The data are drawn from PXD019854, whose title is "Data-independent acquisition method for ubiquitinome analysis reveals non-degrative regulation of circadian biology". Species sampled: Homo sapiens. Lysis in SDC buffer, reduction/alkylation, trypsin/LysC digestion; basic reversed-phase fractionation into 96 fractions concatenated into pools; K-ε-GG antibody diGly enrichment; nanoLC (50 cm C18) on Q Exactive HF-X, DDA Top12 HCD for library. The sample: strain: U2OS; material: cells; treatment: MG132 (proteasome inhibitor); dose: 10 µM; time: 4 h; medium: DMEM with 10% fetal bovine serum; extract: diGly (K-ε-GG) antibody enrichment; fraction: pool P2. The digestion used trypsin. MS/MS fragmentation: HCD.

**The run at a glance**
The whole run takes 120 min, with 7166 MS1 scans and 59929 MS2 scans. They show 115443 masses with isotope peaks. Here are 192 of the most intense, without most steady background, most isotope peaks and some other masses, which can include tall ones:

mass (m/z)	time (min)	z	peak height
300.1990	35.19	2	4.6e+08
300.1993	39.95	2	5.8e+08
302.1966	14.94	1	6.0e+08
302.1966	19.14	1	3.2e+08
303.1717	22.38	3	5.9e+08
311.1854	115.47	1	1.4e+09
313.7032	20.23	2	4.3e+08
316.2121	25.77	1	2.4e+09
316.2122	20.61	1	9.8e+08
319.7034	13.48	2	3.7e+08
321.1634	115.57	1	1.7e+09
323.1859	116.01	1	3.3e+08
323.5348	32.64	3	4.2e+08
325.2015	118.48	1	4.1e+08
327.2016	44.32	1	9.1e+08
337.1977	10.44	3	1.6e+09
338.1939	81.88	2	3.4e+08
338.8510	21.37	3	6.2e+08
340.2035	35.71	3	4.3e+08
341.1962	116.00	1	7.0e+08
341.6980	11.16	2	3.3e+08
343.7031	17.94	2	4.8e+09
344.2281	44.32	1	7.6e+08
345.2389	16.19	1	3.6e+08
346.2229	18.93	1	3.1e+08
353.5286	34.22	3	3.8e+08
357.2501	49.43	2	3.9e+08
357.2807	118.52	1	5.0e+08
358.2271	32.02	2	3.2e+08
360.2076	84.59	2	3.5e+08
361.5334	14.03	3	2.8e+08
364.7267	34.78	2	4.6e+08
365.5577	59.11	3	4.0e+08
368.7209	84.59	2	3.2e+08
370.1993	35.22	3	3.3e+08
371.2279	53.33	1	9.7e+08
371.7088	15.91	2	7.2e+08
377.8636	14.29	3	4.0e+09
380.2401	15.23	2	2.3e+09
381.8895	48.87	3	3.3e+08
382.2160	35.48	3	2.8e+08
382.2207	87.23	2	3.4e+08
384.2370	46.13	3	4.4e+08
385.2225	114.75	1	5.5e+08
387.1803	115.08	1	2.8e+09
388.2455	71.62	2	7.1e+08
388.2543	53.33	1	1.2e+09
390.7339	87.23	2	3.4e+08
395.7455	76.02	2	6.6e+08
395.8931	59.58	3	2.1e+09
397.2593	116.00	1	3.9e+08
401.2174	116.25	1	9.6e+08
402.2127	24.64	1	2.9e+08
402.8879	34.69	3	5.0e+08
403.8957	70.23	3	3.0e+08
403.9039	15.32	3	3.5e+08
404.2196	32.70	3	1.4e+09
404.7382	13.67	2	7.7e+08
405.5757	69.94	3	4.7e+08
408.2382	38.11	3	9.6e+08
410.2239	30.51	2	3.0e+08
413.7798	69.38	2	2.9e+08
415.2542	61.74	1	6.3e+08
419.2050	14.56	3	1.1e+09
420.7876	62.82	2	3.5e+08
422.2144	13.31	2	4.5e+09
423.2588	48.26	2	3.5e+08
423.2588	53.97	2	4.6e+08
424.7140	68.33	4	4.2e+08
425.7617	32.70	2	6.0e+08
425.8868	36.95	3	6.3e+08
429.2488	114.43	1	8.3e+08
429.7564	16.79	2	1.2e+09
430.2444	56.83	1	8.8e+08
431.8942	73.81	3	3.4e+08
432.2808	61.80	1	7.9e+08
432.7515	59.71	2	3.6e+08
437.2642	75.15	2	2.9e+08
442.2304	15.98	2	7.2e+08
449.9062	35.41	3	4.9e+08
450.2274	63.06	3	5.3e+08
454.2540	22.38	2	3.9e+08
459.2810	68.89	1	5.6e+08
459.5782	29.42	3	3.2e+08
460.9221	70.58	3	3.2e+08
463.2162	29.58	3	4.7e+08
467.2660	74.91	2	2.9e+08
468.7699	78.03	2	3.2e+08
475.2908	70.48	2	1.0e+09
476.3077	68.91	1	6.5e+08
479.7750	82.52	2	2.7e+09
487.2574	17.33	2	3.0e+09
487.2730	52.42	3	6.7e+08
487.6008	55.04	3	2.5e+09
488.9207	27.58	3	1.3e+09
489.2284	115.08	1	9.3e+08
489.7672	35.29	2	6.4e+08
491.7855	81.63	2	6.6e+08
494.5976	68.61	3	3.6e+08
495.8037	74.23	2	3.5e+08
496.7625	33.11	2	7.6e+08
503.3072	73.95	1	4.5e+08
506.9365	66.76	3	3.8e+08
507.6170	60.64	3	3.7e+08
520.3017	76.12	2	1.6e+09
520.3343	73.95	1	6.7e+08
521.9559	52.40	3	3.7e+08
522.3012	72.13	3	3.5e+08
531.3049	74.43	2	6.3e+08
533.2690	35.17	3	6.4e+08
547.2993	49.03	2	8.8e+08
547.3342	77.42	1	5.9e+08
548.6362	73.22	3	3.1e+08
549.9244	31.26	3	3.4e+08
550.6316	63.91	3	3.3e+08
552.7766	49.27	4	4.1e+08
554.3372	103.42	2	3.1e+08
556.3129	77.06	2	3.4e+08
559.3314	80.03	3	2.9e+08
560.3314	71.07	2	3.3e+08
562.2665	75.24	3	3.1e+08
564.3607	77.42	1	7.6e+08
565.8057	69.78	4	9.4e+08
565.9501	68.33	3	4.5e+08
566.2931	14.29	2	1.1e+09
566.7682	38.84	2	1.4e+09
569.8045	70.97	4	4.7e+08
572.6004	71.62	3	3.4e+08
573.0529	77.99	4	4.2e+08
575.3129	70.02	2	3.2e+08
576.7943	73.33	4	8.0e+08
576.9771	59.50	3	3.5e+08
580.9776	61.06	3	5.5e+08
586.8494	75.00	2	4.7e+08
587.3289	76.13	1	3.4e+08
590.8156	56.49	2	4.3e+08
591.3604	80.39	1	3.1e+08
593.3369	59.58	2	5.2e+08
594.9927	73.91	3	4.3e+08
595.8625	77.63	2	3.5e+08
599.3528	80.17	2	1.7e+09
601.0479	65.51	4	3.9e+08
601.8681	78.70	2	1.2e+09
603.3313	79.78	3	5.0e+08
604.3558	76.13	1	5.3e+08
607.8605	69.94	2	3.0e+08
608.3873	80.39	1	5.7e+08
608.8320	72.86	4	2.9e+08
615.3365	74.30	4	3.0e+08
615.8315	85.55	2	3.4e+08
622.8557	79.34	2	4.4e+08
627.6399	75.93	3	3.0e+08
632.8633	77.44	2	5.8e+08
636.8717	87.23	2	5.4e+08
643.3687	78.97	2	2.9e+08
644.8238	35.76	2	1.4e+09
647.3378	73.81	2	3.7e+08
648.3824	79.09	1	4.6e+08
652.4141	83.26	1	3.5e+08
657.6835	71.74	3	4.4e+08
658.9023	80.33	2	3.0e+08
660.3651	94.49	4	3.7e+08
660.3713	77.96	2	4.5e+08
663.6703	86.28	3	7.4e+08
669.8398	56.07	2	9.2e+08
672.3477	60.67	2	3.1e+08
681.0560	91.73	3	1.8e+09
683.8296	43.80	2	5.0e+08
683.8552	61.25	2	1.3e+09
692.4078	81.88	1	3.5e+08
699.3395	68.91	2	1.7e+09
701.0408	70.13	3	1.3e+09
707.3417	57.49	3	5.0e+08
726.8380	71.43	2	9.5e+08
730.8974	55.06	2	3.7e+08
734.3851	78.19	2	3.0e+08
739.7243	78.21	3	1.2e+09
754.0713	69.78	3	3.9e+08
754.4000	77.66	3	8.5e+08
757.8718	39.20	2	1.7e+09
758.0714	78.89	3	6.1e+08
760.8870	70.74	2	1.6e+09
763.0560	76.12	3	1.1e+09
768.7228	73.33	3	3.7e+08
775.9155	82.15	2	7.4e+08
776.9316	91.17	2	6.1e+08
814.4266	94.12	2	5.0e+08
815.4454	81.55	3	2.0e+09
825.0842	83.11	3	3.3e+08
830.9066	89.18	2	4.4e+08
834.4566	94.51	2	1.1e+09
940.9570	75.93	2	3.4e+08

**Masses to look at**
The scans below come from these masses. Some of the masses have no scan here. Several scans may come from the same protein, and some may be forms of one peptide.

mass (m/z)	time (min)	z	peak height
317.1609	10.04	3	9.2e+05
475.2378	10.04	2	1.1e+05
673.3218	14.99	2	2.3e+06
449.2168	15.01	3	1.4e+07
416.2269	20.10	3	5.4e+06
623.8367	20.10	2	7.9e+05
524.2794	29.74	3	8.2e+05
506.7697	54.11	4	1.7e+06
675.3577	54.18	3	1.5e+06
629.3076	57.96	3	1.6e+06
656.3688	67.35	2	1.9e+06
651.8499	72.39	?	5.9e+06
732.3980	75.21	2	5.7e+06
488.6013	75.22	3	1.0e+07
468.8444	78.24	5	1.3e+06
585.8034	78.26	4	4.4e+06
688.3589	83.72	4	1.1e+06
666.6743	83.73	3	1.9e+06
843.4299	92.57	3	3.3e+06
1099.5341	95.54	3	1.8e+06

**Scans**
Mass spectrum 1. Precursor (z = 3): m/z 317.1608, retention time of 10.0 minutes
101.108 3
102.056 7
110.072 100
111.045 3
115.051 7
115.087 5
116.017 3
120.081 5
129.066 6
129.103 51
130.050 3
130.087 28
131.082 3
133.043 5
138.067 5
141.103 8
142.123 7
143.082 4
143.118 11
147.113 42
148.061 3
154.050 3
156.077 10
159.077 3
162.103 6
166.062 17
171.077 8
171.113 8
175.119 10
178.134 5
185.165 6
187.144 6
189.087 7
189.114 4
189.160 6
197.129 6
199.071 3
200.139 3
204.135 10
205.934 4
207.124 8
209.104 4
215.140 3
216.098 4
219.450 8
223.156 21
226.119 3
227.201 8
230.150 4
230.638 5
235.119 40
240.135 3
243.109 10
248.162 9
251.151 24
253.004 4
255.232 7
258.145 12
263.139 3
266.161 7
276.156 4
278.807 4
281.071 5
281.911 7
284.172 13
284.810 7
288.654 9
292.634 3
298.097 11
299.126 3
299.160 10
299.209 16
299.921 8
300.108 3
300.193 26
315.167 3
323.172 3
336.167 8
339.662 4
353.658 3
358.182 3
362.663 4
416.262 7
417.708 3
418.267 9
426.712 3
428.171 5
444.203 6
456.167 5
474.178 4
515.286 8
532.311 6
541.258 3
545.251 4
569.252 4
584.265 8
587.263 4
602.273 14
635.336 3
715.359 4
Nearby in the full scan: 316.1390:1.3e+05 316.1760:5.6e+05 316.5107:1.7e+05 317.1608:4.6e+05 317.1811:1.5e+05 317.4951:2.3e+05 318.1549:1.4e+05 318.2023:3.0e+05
Shortlist:
* PHLGTC[Carbamidomethyl]HK, 99%
Peak labels: 147.113 -> y1; 284.172 -> y2; 444.203 -> y3; 545.251 -> y4; 602.273 -> y5; 715.359 -> y6; 358.182 -> y6++; 426.712 -> y7++; 284.810 -> y7+++; 235.119 -> b2; 129.103 -> y1-H2O; 130.087 -> y1-NH3; 266.161 -> y2-H2O; 584.265 -> y5-H2O; 292.634 -> y5-H2O++; 417.708 -> y7-H2O++; 207.124 -> a2; 456.167 -> internal GTC[Carbamidomethyl]H; 101.108 -> imm(K); 110.072 -> imm(H); 133.043 -> imm(C(cam))

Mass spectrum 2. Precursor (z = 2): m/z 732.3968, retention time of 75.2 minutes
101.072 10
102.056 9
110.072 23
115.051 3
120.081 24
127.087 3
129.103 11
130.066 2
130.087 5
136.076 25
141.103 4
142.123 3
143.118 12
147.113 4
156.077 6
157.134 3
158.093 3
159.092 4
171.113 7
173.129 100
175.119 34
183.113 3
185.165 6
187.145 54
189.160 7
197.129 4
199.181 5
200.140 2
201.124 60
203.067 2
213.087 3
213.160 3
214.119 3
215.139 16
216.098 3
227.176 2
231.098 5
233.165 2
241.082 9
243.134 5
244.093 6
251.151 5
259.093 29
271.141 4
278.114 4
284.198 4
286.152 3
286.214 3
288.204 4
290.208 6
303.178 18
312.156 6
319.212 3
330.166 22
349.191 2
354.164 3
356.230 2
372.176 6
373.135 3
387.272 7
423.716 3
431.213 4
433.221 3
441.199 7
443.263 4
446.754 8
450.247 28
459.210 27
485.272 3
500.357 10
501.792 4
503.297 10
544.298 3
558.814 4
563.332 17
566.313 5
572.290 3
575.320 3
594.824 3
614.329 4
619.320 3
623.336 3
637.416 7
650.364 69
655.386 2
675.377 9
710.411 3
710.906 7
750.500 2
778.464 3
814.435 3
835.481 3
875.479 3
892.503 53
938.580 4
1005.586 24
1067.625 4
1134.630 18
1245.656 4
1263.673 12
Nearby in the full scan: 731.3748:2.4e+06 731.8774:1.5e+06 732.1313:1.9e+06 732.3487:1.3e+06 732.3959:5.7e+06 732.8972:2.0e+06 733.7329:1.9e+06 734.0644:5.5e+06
Shortlist:
* SLEEIK[GG]SLFQR, 99%
Peak labels: 175.119 -> y1; 303.178 -> y2; 450.247 -> y3; 563.332 -> y4; 650.364 -> y5; 892.503 -> y6; 446.754 -> y6++; 1005.586 -> y7; 503.297 -> y7++; 1134.630 -> y8; 1263.673 -> y9; 201.124 -> b2; 330.166 -> b3; 459.210 -> b4; 572.290 -> b5; 814.435 -> b6; 158.093 -> y1-NH3; 286.152 -> y2-NH3; 433.221 -> y3-NH3; 875.479 -> y6-NH3; 558.814 -> y8-H2O++; 1245.656 -> y9-H2O; 623.336 -> y9-H2O++; 183.113 -> b2-H2O; 312.156 -> b3-H2O; 441.199 -> b4-H2O; 173.129 -> a2; 431.213 -> a4; 544.298 -> a5; 215.139 -> internal LE-CO; 231.098 -> internal EE-CO; 241.082 -> internal EE-H2O; 243.134 -> internal LE; 259.093 -> internal EE; 354.164 -> internal LEE-H2O; 356.230 -> internal IK[GG]; 372.176 -> internal LEE; 443.263 -> internal IK[GG]S; 485.272 -> internal EIK[GG]; 101.072 -> imm(Q); 102.056 -> imm(E); 120.081 -> imm(F)

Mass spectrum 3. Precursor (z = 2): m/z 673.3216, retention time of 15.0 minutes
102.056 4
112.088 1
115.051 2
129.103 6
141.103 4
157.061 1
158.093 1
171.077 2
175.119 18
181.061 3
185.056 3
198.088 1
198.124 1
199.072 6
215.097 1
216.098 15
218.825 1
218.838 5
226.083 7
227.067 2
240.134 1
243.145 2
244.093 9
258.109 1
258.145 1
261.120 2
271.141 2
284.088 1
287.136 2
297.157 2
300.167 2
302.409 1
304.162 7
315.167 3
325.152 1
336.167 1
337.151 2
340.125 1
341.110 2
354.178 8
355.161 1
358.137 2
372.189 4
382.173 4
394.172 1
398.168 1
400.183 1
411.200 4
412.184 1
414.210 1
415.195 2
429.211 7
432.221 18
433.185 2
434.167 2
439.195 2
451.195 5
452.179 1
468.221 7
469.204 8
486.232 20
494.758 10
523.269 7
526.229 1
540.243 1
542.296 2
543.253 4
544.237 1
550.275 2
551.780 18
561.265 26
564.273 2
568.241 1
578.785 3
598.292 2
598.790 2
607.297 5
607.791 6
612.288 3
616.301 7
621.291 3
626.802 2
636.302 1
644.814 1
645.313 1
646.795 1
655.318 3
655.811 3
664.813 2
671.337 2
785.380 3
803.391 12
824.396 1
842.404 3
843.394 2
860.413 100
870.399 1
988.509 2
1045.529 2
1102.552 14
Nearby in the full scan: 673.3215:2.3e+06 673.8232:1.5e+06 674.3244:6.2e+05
Shortlist:
* NEK[GG]GEIEQER, 99%
Peak labels: 175.119 -> y1; 304.162 -> y2; 432.221 -> y3; 561.265 -> y4; 803.391 -> y6; 860.413 -> y7; 1102.552 -> y8; 551.780 -> y8++; 616.301 -> y9++; 244.093 -> b2; 486.232 -> b3; 543.253 -> b4; 785.380 -> b6; 158.093 -> y1-NH3; 287.136 -> y2-NH3; 414.210 -> y3-H2O; 415.195 -> y3-NH3; 544.237 -> y4-NH3; 842.404 -> y7-H2O; 843.394 -> y7-NH3; 607.297 -> y9-H2O++; 607.791 -> y9-NH3++; 226.083 -> b2-H2O; 227.067 -> b2-NH3; 468.221 -> b3-H2O; 469.204 -> b3-NH3; 526.229 -> b4-NH3; 216.098 -> a2; 664.813 -> precursor-NH3++; 258.109 -> internal EQ; 300.167 -> internal K[GG]G; 354.178 -> internal EK[GG]-H2O; 372.189 -> internal EK[GG]; 411.200 -> internal EK[GG]G-H2O; 429.211 -> internal EK[GG]G; 542.296 -> internal K[GG]GEI; 102.056 -> imm(E); 112.088 -> imm(R-NH3)

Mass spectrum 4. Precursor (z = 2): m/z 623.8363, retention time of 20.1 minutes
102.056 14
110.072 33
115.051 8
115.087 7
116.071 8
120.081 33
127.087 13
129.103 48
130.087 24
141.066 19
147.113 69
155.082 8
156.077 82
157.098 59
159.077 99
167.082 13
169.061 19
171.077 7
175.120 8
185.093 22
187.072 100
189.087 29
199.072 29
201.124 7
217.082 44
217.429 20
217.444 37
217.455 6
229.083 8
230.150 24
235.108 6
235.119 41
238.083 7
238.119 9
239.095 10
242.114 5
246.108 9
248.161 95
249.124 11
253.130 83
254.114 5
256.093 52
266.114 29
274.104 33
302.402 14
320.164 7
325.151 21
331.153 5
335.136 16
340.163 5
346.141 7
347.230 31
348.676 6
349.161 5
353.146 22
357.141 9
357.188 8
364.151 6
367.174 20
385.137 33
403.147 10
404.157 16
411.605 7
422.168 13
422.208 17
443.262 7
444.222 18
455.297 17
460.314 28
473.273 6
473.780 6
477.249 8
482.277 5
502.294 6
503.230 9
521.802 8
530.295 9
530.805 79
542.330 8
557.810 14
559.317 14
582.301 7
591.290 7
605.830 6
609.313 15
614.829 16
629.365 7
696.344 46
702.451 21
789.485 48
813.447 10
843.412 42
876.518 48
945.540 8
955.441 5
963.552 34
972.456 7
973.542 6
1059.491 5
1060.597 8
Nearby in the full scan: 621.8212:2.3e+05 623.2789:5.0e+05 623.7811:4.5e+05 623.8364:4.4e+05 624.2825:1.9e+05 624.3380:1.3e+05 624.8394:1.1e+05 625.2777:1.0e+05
Shortlist:
* EGPSSSK[GG]LVTK, 99%
Peak labels: 147.113 -> y1; 248.161 -> y2; 347.230 -> y3; 460.314 -> y4; 702.451 -> y5; 789.485 -> y6; 876.518 -> y7; 963.552 -> y8; 482.277 -> y8++; 1060.597 -> y9; 530.805 -> y9++; 559.317 -> y10++; 187.072 -> b2; 129.103 -> y1-H2O; 130.087 -> y1-NH3; 230.150 -> y2-H2O; 945.540 -> y8-H2O; 473.273 -> y8-H2O++; 521.802 -> y9-H2O++; 169.061 -> b2-H2O; 266.114 -> b3-H2O; 353.146 -> b4-H2O; 102.056 -> a1; 159.077 -> a2; 614.829 -> precursor-H2O++; 242.114 -> internal GPS; 443.262 -> internal SK[GG]L; 455.297 -> internal K[GG]LV; 530.295 -> internal SSK[GG]L; 542.330 -> internal SK[GG]LV

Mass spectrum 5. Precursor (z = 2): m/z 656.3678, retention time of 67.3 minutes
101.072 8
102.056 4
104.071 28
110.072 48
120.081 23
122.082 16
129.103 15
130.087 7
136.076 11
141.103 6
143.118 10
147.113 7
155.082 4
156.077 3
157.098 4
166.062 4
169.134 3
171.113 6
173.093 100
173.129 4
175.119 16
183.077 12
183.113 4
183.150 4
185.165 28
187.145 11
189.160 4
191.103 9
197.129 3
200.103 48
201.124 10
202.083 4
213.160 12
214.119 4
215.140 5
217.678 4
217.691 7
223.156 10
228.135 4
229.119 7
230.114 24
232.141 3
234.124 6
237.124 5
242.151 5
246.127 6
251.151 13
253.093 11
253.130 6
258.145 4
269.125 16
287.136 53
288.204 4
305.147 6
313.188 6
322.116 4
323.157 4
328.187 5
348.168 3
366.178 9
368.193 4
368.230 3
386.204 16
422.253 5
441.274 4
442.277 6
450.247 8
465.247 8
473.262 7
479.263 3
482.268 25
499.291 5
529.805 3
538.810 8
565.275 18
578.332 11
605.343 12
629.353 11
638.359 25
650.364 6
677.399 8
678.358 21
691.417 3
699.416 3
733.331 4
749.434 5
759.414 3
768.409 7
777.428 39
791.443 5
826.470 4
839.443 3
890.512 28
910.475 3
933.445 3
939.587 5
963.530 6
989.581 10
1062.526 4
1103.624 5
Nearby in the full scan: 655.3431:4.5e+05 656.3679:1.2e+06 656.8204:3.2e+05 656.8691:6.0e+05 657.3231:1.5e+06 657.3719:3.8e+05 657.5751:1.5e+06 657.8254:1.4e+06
Shortlist: no peptide assigned

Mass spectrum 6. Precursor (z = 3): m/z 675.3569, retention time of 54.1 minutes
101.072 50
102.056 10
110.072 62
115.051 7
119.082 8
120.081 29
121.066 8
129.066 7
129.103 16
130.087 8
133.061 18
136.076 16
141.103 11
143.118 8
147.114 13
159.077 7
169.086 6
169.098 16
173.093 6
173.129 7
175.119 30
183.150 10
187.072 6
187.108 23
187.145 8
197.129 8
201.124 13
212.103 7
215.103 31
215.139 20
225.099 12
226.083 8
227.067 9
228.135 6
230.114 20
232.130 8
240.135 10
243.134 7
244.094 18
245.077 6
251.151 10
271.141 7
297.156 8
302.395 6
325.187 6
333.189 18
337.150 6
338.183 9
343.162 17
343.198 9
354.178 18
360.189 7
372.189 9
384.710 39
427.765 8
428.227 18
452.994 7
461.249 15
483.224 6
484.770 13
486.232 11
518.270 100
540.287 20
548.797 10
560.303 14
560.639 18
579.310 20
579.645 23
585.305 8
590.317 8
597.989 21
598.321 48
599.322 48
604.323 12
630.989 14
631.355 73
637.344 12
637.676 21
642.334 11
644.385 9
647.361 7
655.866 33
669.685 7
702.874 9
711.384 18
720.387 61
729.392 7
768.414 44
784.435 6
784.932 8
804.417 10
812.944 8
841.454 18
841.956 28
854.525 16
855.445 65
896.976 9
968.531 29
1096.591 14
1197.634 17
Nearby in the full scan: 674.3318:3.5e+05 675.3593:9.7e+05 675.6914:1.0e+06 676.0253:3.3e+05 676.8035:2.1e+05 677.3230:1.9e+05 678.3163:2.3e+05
Shortlist:
* VDQK[GG]EITQLSHLGQGTR, 99%
Peak labels: 175.119 -> y1; 333.189 -> y3; 461.249 -> y4; 518.270 -> y5; 631.355 -> y6; 768.414 -> y7; 384.710 -> y7++; 855.445 -> y8; 428.227 -> y8++; 968.531 -> y9; 484.770 -> y9++; 1096.591 -> y10; 548.797 -> y10++; 1197.634 -> y11; 599.322 -> y11++; 655.866 -> y12++; 720.387 -> y13++; 841.454 -> y14++; 642.334 -> y16+++; 215.103 -> b2; 343.162 -> b3; 585.305 -> b4; 540.287 -> y10-NH3++; 590.317 -> y11-H2O++; 711.384 -> y13-H2O++; 896.976 -> y15-NH3++; 187.108 -> a2; 669.685 -> precursor-NH3+++; 159.077 -> internal GT; 173.129 -> internal LS-CO; 187.145 -> internal IT-CO; 197.129 -> internal IT-H2O; 201.124 -> internal LS; 212.103 -> internal TQ-H2O; 215.139 -> internal IT; 225.099 -> internal SH; 230.114 -> internal TQ; 243.134 -> internal EI; 244.094 -> internal DQ; 251.151 -> internal HL; 325.187 -> internal ITQ-H2O; 338.183 -> internal LSH; 343.198 -> internal ITQ; 354.178 -> internal K[GG]E-H2O; 372.189 -> internal K[GG]E; 486.232 -> internal DQK[GG]; 101.072 -> imm(Q); 102.056 -> imm(E); 110.072 -> imm(H); 841.956 -> y14++ iso1

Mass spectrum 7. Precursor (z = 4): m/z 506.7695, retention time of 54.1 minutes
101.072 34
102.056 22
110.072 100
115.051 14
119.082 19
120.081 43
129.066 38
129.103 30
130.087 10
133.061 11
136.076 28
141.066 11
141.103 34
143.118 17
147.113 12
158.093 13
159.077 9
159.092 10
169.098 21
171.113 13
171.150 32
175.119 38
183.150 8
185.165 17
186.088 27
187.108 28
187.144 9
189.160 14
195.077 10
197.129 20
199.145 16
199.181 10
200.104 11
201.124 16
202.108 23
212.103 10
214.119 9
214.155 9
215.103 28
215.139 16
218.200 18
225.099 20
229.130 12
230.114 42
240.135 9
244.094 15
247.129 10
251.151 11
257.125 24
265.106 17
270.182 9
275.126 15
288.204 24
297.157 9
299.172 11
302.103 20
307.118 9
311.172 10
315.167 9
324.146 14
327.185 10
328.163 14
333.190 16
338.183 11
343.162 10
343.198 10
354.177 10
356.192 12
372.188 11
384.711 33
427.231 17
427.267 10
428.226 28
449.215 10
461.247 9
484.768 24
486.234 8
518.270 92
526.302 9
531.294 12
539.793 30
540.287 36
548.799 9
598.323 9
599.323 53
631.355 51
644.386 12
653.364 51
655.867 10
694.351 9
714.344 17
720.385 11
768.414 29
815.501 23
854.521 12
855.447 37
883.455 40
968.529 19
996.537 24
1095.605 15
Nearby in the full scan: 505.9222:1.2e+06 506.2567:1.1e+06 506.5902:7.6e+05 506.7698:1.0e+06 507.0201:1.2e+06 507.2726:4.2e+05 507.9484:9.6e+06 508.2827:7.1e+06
The same neutral mass as scan 6, in a different charge state and at about the same time. Shared peaks include scan 6's y8, y8++, y9, y9++, y10++, y11++, y12++ and y13++.
Shortlist:
* VDQK[GG]EITQLSHLGQGTR, 99%
Peak labels: 175.119 -> y1; 333.190 -> y3; 461.247 -> y4; 518.270 -> y5; 631.355 -> y6; 768.414 -> y7; 384.711 -> y7++; 855.447 -> y8; 428.226 -> y8++; 968.529 -> y9; 484.768 -> y9++; 548.799 -> y10++; 599.323 -> y11++; 655.867 -> y12++; 720.385 -> y13++; 215.103 -> b2; 343.162 -> b3; 714.344 -> b5; 158.093 -> y1-NH3; 539.793 -> y10-H2O++; 540.287 -> y10-NH3++; 187.108 -> a2; 315.167 -> a3; 299.172 -> internal LGQ; 338.183 -> internal LSH; 343.198 -> internal ITQ; 356.192 -> internal LGQG; 486.234 -> internal DQK[GG]; 101.072 -> imm(Q); 102.056 -> imm(E); 110.072 -> imm(H)

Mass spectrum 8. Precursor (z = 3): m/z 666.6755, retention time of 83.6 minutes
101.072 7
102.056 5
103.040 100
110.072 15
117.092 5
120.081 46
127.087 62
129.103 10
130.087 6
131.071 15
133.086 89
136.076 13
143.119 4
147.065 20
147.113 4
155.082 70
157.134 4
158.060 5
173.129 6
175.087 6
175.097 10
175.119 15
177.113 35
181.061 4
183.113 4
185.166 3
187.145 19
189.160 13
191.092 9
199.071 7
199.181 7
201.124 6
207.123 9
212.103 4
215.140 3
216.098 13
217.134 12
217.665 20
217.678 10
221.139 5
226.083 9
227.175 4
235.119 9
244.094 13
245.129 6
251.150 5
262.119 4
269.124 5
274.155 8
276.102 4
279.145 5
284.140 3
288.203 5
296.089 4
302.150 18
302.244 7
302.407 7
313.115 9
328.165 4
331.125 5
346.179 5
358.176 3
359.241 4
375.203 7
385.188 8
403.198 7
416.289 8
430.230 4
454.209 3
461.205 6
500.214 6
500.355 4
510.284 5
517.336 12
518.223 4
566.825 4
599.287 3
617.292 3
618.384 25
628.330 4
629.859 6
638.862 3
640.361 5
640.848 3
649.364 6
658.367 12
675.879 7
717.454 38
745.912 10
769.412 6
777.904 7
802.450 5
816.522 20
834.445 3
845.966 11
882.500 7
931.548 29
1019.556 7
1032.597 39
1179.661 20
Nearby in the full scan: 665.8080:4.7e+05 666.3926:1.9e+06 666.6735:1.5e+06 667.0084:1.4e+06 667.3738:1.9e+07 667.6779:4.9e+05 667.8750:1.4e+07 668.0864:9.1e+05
Shortlist:
* NESLGM[Oxidation]AFLHLC[Carbamidomethyl]HLALR, 99%
Peak labels: 175.119 -> y1; 288.203 -> y2; 359.241 -> y3; 769.412 -> y6; 882.500 -> y7; 1019.556 -> y8; 510.284 -> y8++; 566.825 -> y9++; 640.361 -> y10++; 675.879 -> y11++; 777.904 -> y13++; 834.445 -> y14++; 244.094 -> b2; 331.125 -> b3; 745.912 -> y13-CH4SO++; 802.450 -> y14-CH4SO++; 226.083 -> b2-H2O; 313.115 -> b3-H2O; 216.098 -> a2; 102.056 -> imm(E); 110.072 -> imm(H); 120.081 -> imm(F)

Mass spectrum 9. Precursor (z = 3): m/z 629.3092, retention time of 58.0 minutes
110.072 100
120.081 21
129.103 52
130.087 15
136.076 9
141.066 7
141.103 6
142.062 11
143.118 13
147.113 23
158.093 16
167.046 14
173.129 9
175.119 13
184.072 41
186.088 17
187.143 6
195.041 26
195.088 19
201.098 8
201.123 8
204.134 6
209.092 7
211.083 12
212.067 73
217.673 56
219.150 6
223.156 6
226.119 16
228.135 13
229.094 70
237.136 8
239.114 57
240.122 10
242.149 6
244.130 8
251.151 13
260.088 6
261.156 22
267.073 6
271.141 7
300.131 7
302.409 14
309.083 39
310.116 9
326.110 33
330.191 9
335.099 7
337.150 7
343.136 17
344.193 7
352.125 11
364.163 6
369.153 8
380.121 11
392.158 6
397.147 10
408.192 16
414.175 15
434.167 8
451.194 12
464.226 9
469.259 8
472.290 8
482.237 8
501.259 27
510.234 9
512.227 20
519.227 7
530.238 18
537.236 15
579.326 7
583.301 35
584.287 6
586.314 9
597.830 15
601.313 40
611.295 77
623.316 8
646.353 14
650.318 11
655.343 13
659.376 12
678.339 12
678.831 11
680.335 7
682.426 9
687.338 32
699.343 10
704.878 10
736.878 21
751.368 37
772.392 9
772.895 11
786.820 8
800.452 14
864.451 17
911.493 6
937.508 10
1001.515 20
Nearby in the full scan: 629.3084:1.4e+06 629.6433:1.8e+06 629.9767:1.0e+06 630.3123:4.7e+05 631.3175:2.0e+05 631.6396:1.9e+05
Shortlist:
* NNNAVDSGIHLTIEM[Oxidation]NK, 99%
Peak labels: 147.113 -> y1; 261.156 -> y2; 408.192 -> y3; 537.236 -> y4; 650.318 -> y5; 751.368 -> y6; 864.451 -> y7; 1001.515 -> y8; 501.259 -> y8++; 586.314 -> y10++; 687.338 -> y12++; 736.878 -> y13++; 772.392 -> y14++; 229.094 -> b2; 343.136 -> b3; 414.175 -> b4; 129.103 -> y1-H2O; 130.087 -> y1-NH3; 244.130 -> y2-NH3; 344.193 -> y3-CH4SO; 519.227 -> y4-H2O; 800.452 -> y7-CH4SO; 937.508 -> y8-CH4SO; 469.259 -> y8-CH4SO++; 655.343 -> y12-CH4SO++; 678.339 -> y12-H2O++; 678.831 -> y12-NH3++; 704.878 -> y13-CH4SO++; 211.083 -> b2-H2O; 212.067 -> b2-NH3; 326.110 -> b3-NH3; 397.147 -> b4-NH3; 201.098 -> a2; 260.088 -> internal DSG; 300.131 -> internal NNA; 110.072 -> imm(H); 772.895 -> y14++ iso1

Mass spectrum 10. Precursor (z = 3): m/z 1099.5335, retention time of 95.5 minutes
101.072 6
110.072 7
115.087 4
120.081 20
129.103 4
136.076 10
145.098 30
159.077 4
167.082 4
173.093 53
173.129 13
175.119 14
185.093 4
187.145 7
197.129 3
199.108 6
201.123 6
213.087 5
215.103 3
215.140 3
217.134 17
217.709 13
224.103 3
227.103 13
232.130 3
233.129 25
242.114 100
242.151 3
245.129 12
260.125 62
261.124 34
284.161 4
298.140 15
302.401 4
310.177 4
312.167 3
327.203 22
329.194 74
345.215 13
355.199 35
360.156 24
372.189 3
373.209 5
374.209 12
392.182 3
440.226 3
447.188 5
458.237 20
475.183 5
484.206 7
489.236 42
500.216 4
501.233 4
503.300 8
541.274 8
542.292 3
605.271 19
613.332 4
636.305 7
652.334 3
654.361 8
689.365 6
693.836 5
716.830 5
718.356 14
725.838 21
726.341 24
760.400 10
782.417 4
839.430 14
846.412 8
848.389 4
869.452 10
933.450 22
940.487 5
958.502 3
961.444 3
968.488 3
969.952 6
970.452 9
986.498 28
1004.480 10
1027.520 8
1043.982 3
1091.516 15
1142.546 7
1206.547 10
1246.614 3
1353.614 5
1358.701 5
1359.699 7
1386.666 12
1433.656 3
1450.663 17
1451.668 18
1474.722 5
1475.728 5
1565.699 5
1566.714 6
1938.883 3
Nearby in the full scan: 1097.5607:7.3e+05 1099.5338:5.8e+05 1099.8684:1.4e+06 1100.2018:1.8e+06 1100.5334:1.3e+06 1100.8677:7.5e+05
Shortlist:
* TASLPEAGEK[GG]LFPYLDPFDSASQLM[Oxidation]EPGR, 99%
Peak labels: 175.119 -> y1; 329.194 -> y3; 458.237 -> y4; 605.271 -> y5; 718.356 -> y6; 846.412 -> y7; 933.450 -> y8; 1004.480 -> y9; 1091.516 -> y10; 1206.547 -> y11; 1353.614 -> y12; 1450.663 -> y13; 725.838 -> y13++; 1565.699 -> y14; 1938.883 -> y17; 969.952 -> y17++; 173.093 -> b2; 260.125 -> b3; 373.209 -> b4; 1358.701 -> b12; 312.167 -> y3-NH3; 440.226 -> y4-H2O; 541.274 -> y5-CH4SO; 654.361 -> y6-CH4SO; 782.417 -> y7-CH4SO; 869.452 -> y8-CH4SO; 940.487 -> y9-CH4SO; 1027.520 -> y10-CH4SO; 1142.546 -> y11-CH4SO; 1386.666 -> y13-CH4SO; 693.836 -> y13-CH4SO++; 716.830 -> y13-H2O++; 961.444 -> y17-NH3++; 242.114 -> b3-H2O; 355.199 -> b4-H2O; 652.334 -> b7-H2O; 145.098 -> a2; 232.130 -> a3; 345.215 -> a4; 159.077 -> internal AS; 173.129 -> internal SL-CO; 185.093 -> internal DP-CO; 199.108 -> internal PE-CO; 201.123 -> internal SL; 213.087 -> internal DP; 217.134 -> internal FP-CO; 227.103 -> internal PE; 233.129 -> internal PY-CO; 242.151 -> internal QL; 245.129 -> internal FP; 261.124 -> internal PY; 298.140 -> internal PEA; 360.156 -> internal DPF; 372.189 -> internal EK[GG]; 374.209 -> internal PYL; 392.182 -> internal YLD; 447.188 -> internal PFDS; 475.183 -> internal DPFD; 484.206 -> internal PEAGE; 489.236 -> internal PYLD; 503.300 -> internal K[GG]LF; 542.292 -> internal GEK[GG]L; 726.341 -> internal PEAGEK[GG]; 101.072 -> imm(Q); 120.081 -> imm(F); 136.076 -> imm(Y); 970.452 -> y17++ iso1; 1359.699 -> b12 iso1; 1451.668 -> y13 iso1; 1566.714 -> y14 iso1

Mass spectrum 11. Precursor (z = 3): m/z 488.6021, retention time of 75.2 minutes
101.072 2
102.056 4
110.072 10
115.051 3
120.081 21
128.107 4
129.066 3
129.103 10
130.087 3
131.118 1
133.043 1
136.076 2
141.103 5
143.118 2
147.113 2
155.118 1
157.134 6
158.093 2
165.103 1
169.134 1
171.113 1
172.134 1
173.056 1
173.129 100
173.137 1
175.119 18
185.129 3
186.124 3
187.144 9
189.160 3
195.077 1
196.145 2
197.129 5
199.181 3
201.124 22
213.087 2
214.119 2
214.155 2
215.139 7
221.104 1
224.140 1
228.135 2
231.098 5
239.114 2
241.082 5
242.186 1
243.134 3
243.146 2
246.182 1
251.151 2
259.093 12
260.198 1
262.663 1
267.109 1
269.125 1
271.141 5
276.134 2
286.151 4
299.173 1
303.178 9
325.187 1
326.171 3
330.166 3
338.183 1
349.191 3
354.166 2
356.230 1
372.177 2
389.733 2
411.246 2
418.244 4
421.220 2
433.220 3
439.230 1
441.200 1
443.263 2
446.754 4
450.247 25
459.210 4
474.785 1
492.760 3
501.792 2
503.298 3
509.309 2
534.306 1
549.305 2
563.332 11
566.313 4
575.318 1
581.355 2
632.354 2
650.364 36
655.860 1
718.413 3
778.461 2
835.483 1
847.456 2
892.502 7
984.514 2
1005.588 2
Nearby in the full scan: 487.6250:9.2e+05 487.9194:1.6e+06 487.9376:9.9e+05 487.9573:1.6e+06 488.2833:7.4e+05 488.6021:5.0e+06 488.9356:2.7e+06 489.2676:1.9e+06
The same neutral mass as scan 2, at another charge and at about the same time. Shared peaks include that scan's y2, y3, y4, y5, y6, y6++, y7 and y7++.
Shortlist:
* SLEEIK[GG]SLFQR, 99%
Peak labels: 175.119 -> y1; 303.178 -> y2; 450.247 -> y3; 563.332 -> y4; 650.364 -> y5; 892.502 -> y6; 446.754 -> y6++; 1005.588 -> y7; 503.298 -> y7++; 201.124 -> b2; 330.166 -> b3; 459.210 -> b4; 158.093 -> y1-NH3; 286.151 -> y2-NH3; 433.220 -> y3-NH3; 632.354 -> y5-H2O; 441.200 -> b4-H2O; 173.129 -> a2; 215.139 -> internal LE-CO; 231.098 -> internal EE-CO; 241.082 -> internal EE-H2O; 243.134 -> internal LE; 259.093 -> internal EE; 276.134 -> internal FQ; 354.166 -> internal LEE-H2O; 356.230 -> internal IK[GG]; 372.177 -> internal LEE; 443.263 -> internal IK[GG]S; 101.072 -> imm(Q); 102.056 -> imm(E); 120.081 -> imm(F)

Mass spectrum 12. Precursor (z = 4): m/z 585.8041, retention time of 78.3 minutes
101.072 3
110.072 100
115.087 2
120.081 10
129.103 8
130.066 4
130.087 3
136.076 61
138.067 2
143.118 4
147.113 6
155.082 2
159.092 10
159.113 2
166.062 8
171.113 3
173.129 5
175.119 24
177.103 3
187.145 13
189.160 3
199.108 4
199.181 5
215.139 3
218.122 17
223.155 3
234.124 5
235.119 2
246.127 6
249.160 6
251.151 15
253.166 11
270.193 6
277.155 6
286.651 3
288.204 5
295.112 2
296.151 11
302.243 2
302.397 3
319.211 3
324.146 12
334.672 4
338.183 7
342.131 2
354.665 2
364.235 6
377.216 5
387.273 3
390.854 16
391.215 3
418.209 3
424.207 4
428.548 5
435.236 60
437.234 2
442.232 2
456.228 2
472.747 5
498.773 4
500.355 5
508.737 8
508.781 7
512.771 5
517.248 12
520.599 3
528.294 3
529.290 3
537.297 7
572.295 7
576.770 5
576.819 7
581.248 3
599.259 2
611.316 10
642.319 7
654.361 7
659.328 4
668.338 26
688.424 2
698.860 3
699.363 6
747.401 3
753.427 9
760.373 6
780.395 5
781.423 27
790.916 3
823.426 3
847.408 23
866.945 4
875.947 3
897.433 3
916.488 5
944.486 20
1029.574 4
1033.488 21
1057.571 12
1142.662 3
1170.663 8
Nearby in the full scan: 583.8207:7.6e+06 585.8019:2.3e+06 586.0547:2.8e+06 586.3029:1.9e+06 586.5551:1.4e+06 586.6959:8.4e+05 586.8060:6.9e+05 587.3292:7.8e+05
Shortlist:
* LRPEDGLYLIHWSTSHPYR, 99%
Peak labels: 175.119 -> y1; 338.183 -> y2; 435.236 -> y3; 218.122 -> y3++; 572.295 -> y4; 286.651 -> y4++; 659.328 -> y5; 760.373 -> y6; 847.408 -> y7; 424.207 -> y7++; 1033.488 -> y8; 517.248 -> y8++; 390.854 -> y9+++; 642.319 -> y10++; 428.548 -> y10+++; 698.860 -> y11++; 780.395 -> y12++; 520.599 -> y12+++; 270.193 -> b2; 611.316 -> b5; 668.338 -> b6; 334.672 -> b6++; 781.423 -> b7; 391.215 -> b7++; 944.486 -> b8; 472.747 -> b8++; 1057.571 -> b9; 529.290 -> b9++; 1170.663 -> b10; 654.361 -> b11++; 747.401 -> b12++; 790.916 -> b13++; 418.209 -> y3-NH3; 508.737 -> y8-NH3++; 576.770 -> y9-H2O++; 253.166 -> b2-NH3; 875.947 -> b15-H2O++; 753.427 -> a7; 916.488 -> a8; 1029.574 -> a9; 1142.662 -> a10; 143.118 -> internal GL-CO; 171.113 -> internal GL; 223.155 -> internal IH-CO; 235.119 -> internal HP; 249.160 -> internal LY-CO; 251.151 -> internal IH; 277.155 -> internal LY; 296.151 -> internal HW-CO; 324.146 -> internal HW; 342.131 -> internal PED; 364.235 -> internal LIH; 437.234 -> internal IHW; 110.072 -> imm(H); 136.076 -> imm(Y); 159.092 -> imm(W)

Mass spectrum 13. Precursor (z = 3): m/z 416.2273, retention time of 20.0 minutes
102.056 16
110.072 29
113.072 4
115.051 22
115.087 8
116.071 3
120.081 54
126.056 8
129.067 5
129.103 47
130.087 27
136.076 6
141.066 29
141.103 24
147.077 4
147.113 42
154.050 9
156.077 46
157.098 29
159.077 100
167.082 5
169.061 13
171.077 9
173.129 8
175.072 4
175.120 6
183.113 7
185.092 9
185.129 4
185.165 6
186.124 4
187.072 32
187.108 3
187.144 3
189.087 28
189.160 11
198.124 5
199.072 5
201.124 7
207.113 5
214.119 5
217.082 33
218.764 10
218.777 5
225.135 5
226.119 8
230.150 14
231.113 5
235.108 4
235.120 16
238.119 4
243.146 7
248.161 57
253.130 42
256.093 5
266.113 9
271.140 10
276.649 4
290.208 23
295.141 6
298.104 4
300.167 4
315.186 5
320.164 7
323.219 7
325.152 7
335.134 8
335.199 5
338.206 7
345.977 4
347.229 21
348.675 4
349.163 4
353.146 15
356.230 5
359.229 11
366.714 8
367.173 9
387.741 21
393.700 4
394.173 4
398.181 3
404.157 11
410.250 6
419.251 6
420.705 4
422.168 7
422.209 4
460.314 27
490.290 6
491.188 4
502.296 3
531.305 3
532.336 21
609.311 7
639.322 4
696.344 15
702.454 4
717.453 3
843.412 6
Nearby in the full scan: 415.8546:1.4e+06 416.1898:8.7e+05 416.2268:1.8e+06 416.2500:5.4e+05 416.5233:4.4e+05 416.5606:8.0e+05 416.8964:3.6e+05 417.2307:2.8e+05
Same neutral mass as scan 4, at another charge and at about the same time. The peaks in common include scan 4's b2, y1, y2, y3, y4 and y5.
Shortlist:
* EGPSSSK[GG]LVTK, 99%
Peak labels: 147.113 -> y1; 248.161 -> y2; 347.229 -> y3; 460.314 -> y4; 702.454 -> y5; 187.072 -> b2; 129.103 -> y1-H2O; 130.087 -> y1-NH3; 230.150 -> y2-H2O; 116.071 -> y2-NH3++; 169.061 -> b2-H2O; 266.113 -> b3-H2O; 353.146 -> b4-H2O; 102.056 -> a1; 159.077 -> a2

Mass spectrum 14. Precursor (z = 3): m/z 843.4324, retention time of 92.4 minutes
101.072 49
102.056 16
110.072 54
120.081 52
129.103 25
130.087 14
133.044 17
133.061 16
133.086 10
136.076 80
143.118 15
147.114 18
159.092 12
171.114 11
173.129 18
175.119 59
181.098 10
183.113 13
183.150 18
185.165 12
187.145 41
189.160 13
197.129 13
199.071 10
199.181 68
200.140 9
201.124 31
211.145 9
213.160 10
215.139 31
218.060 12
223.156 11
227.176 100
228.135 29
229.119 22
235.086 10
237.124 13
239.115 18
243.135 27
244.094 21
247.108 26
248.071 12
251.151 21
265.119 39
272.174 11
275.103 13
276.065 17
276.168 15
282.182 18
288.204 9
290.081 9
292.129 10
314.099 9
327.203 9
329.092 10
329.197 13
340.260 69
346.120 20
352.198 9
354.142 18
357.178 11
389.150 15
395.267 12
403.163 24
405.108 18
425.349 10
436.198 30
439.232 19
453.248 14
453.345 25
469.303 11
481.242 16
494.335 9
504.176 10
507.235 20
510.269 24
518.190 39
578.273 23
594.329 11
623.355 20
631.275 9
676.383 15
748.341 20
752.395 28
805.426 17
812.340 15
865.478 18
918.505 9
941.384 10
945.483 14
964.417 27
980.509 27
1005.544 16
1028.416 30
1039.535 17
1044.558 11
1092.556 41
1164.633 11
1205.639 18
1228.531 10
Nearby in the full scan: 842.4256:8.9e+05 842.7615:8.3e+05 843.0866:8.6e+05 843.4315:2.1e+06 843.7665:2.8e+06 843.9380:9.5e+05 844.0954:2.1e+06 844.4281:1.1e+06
Shortlist:
* IILILEGGYNLTSISESM[Oxidation]AAC[Carbamidomethyl]TR, 99%
Peak labels: 175.119 -> y1; 276.168 -> y2; 436.198 -> y3; 507.235 -> y4; 578.273 -> y5; 812.340 -> y7; 941.384 -> y8; 1028.416 -> y9; 1228.531 -> y11; 227.176 -> b2; 340.260 -> b3; 453.345 -> b4; 748.341 -> y7-CH4SO; 964.417 -> y9-CH4SO; 199.181 -> a2; 425.349 -> a4; 244.094 -> internal EGG; 357.178 -> internal LEGG; 469.303 -> internal LILE; 102.056 -> imm(E); 133.044 -> imm(C(cam)); 136.076 -> imm(Y)

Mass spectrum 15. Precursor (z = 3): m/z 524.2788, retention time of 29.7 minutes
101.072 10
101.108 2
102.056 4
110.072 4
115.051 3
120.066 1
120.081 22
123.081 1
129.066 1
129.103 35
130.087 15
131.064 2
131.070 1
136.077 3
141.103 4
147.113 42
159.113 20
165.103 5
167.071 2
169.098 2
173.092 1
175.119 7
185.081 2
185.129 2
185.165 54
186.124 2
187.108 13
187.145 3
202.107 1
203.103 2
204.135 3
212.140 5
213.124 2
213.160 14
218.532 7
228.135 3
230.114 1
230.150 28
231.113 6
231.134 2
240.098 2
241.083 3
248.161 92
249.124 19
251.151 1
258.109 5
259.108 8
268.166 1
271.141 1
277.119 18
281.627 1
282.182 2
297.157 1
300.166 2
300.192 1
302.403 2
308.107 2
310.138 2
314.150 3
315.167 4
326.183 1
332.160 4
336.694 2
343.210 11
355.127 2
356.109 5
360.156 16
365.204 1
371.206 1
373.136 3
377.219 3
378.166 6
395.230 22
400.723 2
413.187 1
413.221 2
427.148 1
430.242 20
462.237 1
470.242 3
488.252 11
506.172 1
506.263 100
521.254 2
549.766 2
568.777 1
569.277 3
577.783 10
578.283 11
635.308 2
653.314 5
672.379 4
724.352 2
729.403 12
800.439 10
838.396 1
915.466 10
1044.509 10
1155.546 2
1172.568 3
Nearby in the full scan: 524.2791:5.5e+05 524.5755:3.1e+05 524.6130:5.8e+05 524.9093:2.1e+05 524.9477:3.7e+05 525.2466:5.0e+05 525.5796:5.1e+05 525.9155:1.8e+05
Shortlist:
* LVSVQEDAGK[GG]SPAR, 99%
Peak labels: 175.119 -> y1; 343.210 -> y3; 430.242 -> y4; 672.379 -> y5; 336.694 -> y5++; 729.403 -> y6; 365.204 -> y6++; 800.439 -> y7; 400.723 -> y7++; 915.466 -> y8; 1044.509 -> y9; 1172.568 -> y10; 213.160 -> b2; 300.192 -> b3; 326.183 -> y3-NH3; 1155.546 -> y10-NH3; 577.783 -> y10-H2O++; 282.182 -> b3-H2O; 185.165 -> a2; 297.157 -> internal SVQ-H2O; 315.167 -> internal SVQ; 355.127 -> internal QED-H2O; 371.206 -> internal AGK[GG]; 373.136 -> internal QED; 101.072 -> imm(Q); 102.056 -> imm(E); 578.283 -> y10-H2O++ iso1

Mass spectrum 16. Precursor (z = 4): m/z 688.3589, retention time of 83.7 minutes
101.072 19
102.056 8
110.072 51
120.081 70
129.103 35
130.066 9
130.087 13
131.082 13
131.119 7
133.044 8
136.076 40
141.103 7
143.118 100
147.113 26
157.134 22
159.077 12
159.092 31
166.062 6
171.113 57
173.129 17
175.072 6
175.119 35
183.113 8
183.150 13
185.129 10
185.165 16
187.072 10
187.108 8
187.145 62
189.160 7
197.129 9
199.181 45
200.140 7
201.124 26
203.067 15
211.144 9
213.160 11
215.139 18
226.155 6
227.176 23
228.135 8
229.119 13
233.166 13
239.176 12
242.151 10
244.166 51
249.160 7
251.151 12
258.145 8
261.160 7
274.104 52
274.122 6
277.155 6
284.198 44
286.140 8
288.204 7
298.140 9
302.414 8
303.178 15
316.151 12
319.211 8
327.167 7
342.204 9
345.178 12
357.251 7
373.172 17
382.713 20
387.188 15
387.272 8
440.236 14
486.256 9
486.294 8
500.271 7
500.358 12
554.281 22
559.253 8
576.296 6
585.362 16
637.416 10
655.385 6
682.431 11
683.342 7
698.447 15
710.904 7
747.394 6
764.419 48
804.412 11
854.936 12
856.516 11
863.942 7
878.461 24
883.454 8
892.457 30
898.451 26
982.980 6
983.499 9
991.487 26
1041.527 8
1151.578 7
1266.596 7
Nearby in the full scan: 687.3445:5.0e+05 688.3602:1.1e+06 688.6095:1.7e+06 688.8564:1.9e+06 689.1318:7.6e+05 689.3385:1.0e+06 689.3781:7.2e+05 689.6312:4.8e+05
Shortlist:
* GLILSDAVWSTK[GG]VDC[Carbamidomethyl]LNPINHQR, 99%
Peak labels: 175.119 -> y1; 303.178 -> y2; 440.236 -> y3; 554.281 -> y4; 764.419 -> y6; 382.713 -> y6++; 878.461 -> y7; 1151.578 -> y9; 576.296 -> y9++; 1266.596 -> y10; 683.342 -> y11++; 804.412 -> y12++; 854.936 -> y13++; 898.451 -> y14++; 991.487 -> y15++; 171.113 -> b2; 284.198 -> b3; 747.394 -> y6-NH3; 982.980 -> y15-NH3++; 143.118 -> a2; 274.104 -> internal SDA; 286.140 -> internal DAV; 298.140 -> internal LSD-H2O; 316.151 -> internal LSD; 373.172 -> internal SDAV; 387.188 -> internal LSDA; 101.072 -> imm(Q); 110.072 -> imm(H); 133.044 -> imm(C(cam)); 159.092 -> imm(W)

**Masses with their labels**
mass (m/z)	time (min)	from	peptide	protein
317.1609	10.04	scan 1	PHLGTC[Carbamidomethyl]HK	PIKFYVE
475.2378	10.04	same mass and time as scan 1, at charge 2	PHLGTC[Carbamidomethyl]HK	PIKFYVE
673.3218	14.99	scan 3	NEK[GG]GEIEQER	ATP2B1 (or a close relative)
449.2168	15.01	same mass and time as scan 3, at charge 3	NEK[GG]GEIEQER	ATP2B1 (or a close relative)
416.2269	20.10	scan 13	EGPSSSK[GG]LVTK	HDAC6
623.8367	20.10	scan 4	EGPSSSK[GG]LVTK	HDAC6
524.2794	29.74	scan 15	LVSVQEDAGK[GG]SPAR	PIKFYVE
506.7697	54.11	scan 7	VDQK[GG]EITQLSHLGQGTR	TYK2
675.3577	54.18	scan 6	VDQK[GG]EITQLSHLGQGTR	TYK2
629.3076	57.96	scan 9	NNNAVDSGIHLTIEM[Oxidation]NK	ATP2B1
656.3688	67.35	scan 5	unassigned	-
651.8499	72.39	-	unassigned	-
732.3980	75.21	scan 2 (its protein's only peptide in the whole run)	SLEEIK[GG]SLFQR	ATP10D (rests on one peptide)
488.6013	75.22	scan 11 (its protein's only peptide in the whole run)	SLEEIK[GG]SLFQR	ATP10D (rests on one peptide)
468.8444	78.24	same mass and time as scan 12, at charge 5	LRPEDGLYLIHWSTSHPYR	TYK2
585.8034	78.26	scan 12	LRPEDGLYLIHWSTSHPYR	TYK2
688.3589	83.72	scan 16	GLILSDAVWSTK[GG]VDC[Carbamidomethyl]LNPINHQR	PIKFYVE
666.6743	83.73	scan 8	NESLGM[Oxidation]AFLHLC[Carbamidomethyl]HLALR	TYK2
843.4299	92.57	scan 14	IILILEGGYNLTSISESM[Oxidation]AAC[Carbamidomethyl]TR	HDAC6
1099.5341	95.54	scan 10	TASLPEAGEK[GG]LFPYLDPFDSASQLM[Oxidation]EPGR	IDS

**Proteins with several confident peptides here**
- Scans 1, 15 and 16: 3 peptides of 1-phosphatidylinositol 3-phosphate 5-kinase (PIKFYVE, Q9Y2I7). These scans cover residues 289-302, 802-809 and 1195-1217 of its 2098 residues.
- Scans 3 and 9: 2 peptides of Plasma membrane calcium-transporting ATPase 1 (ATP2B1, P20020). These scans cover residues 745-754 and 1186-1202 of its 1220 residues. 1 of the peptides could also come from a close relative.
- Scans 4, 13 and 14: 2 peptides of Protein deacetylase HDAC6 (HDAC6, Q9UBN7). These scans cover residues 774-796 and 843-853 of its 1215 residues.
- Scans 6, 7, 8 and 12: 3 peptides of Non-receptor tyrosine-protein kinase TYK2 (TYK2, P29597). These scans cover residues 181-197, 464-482 and 584-600 of its 1187 residues.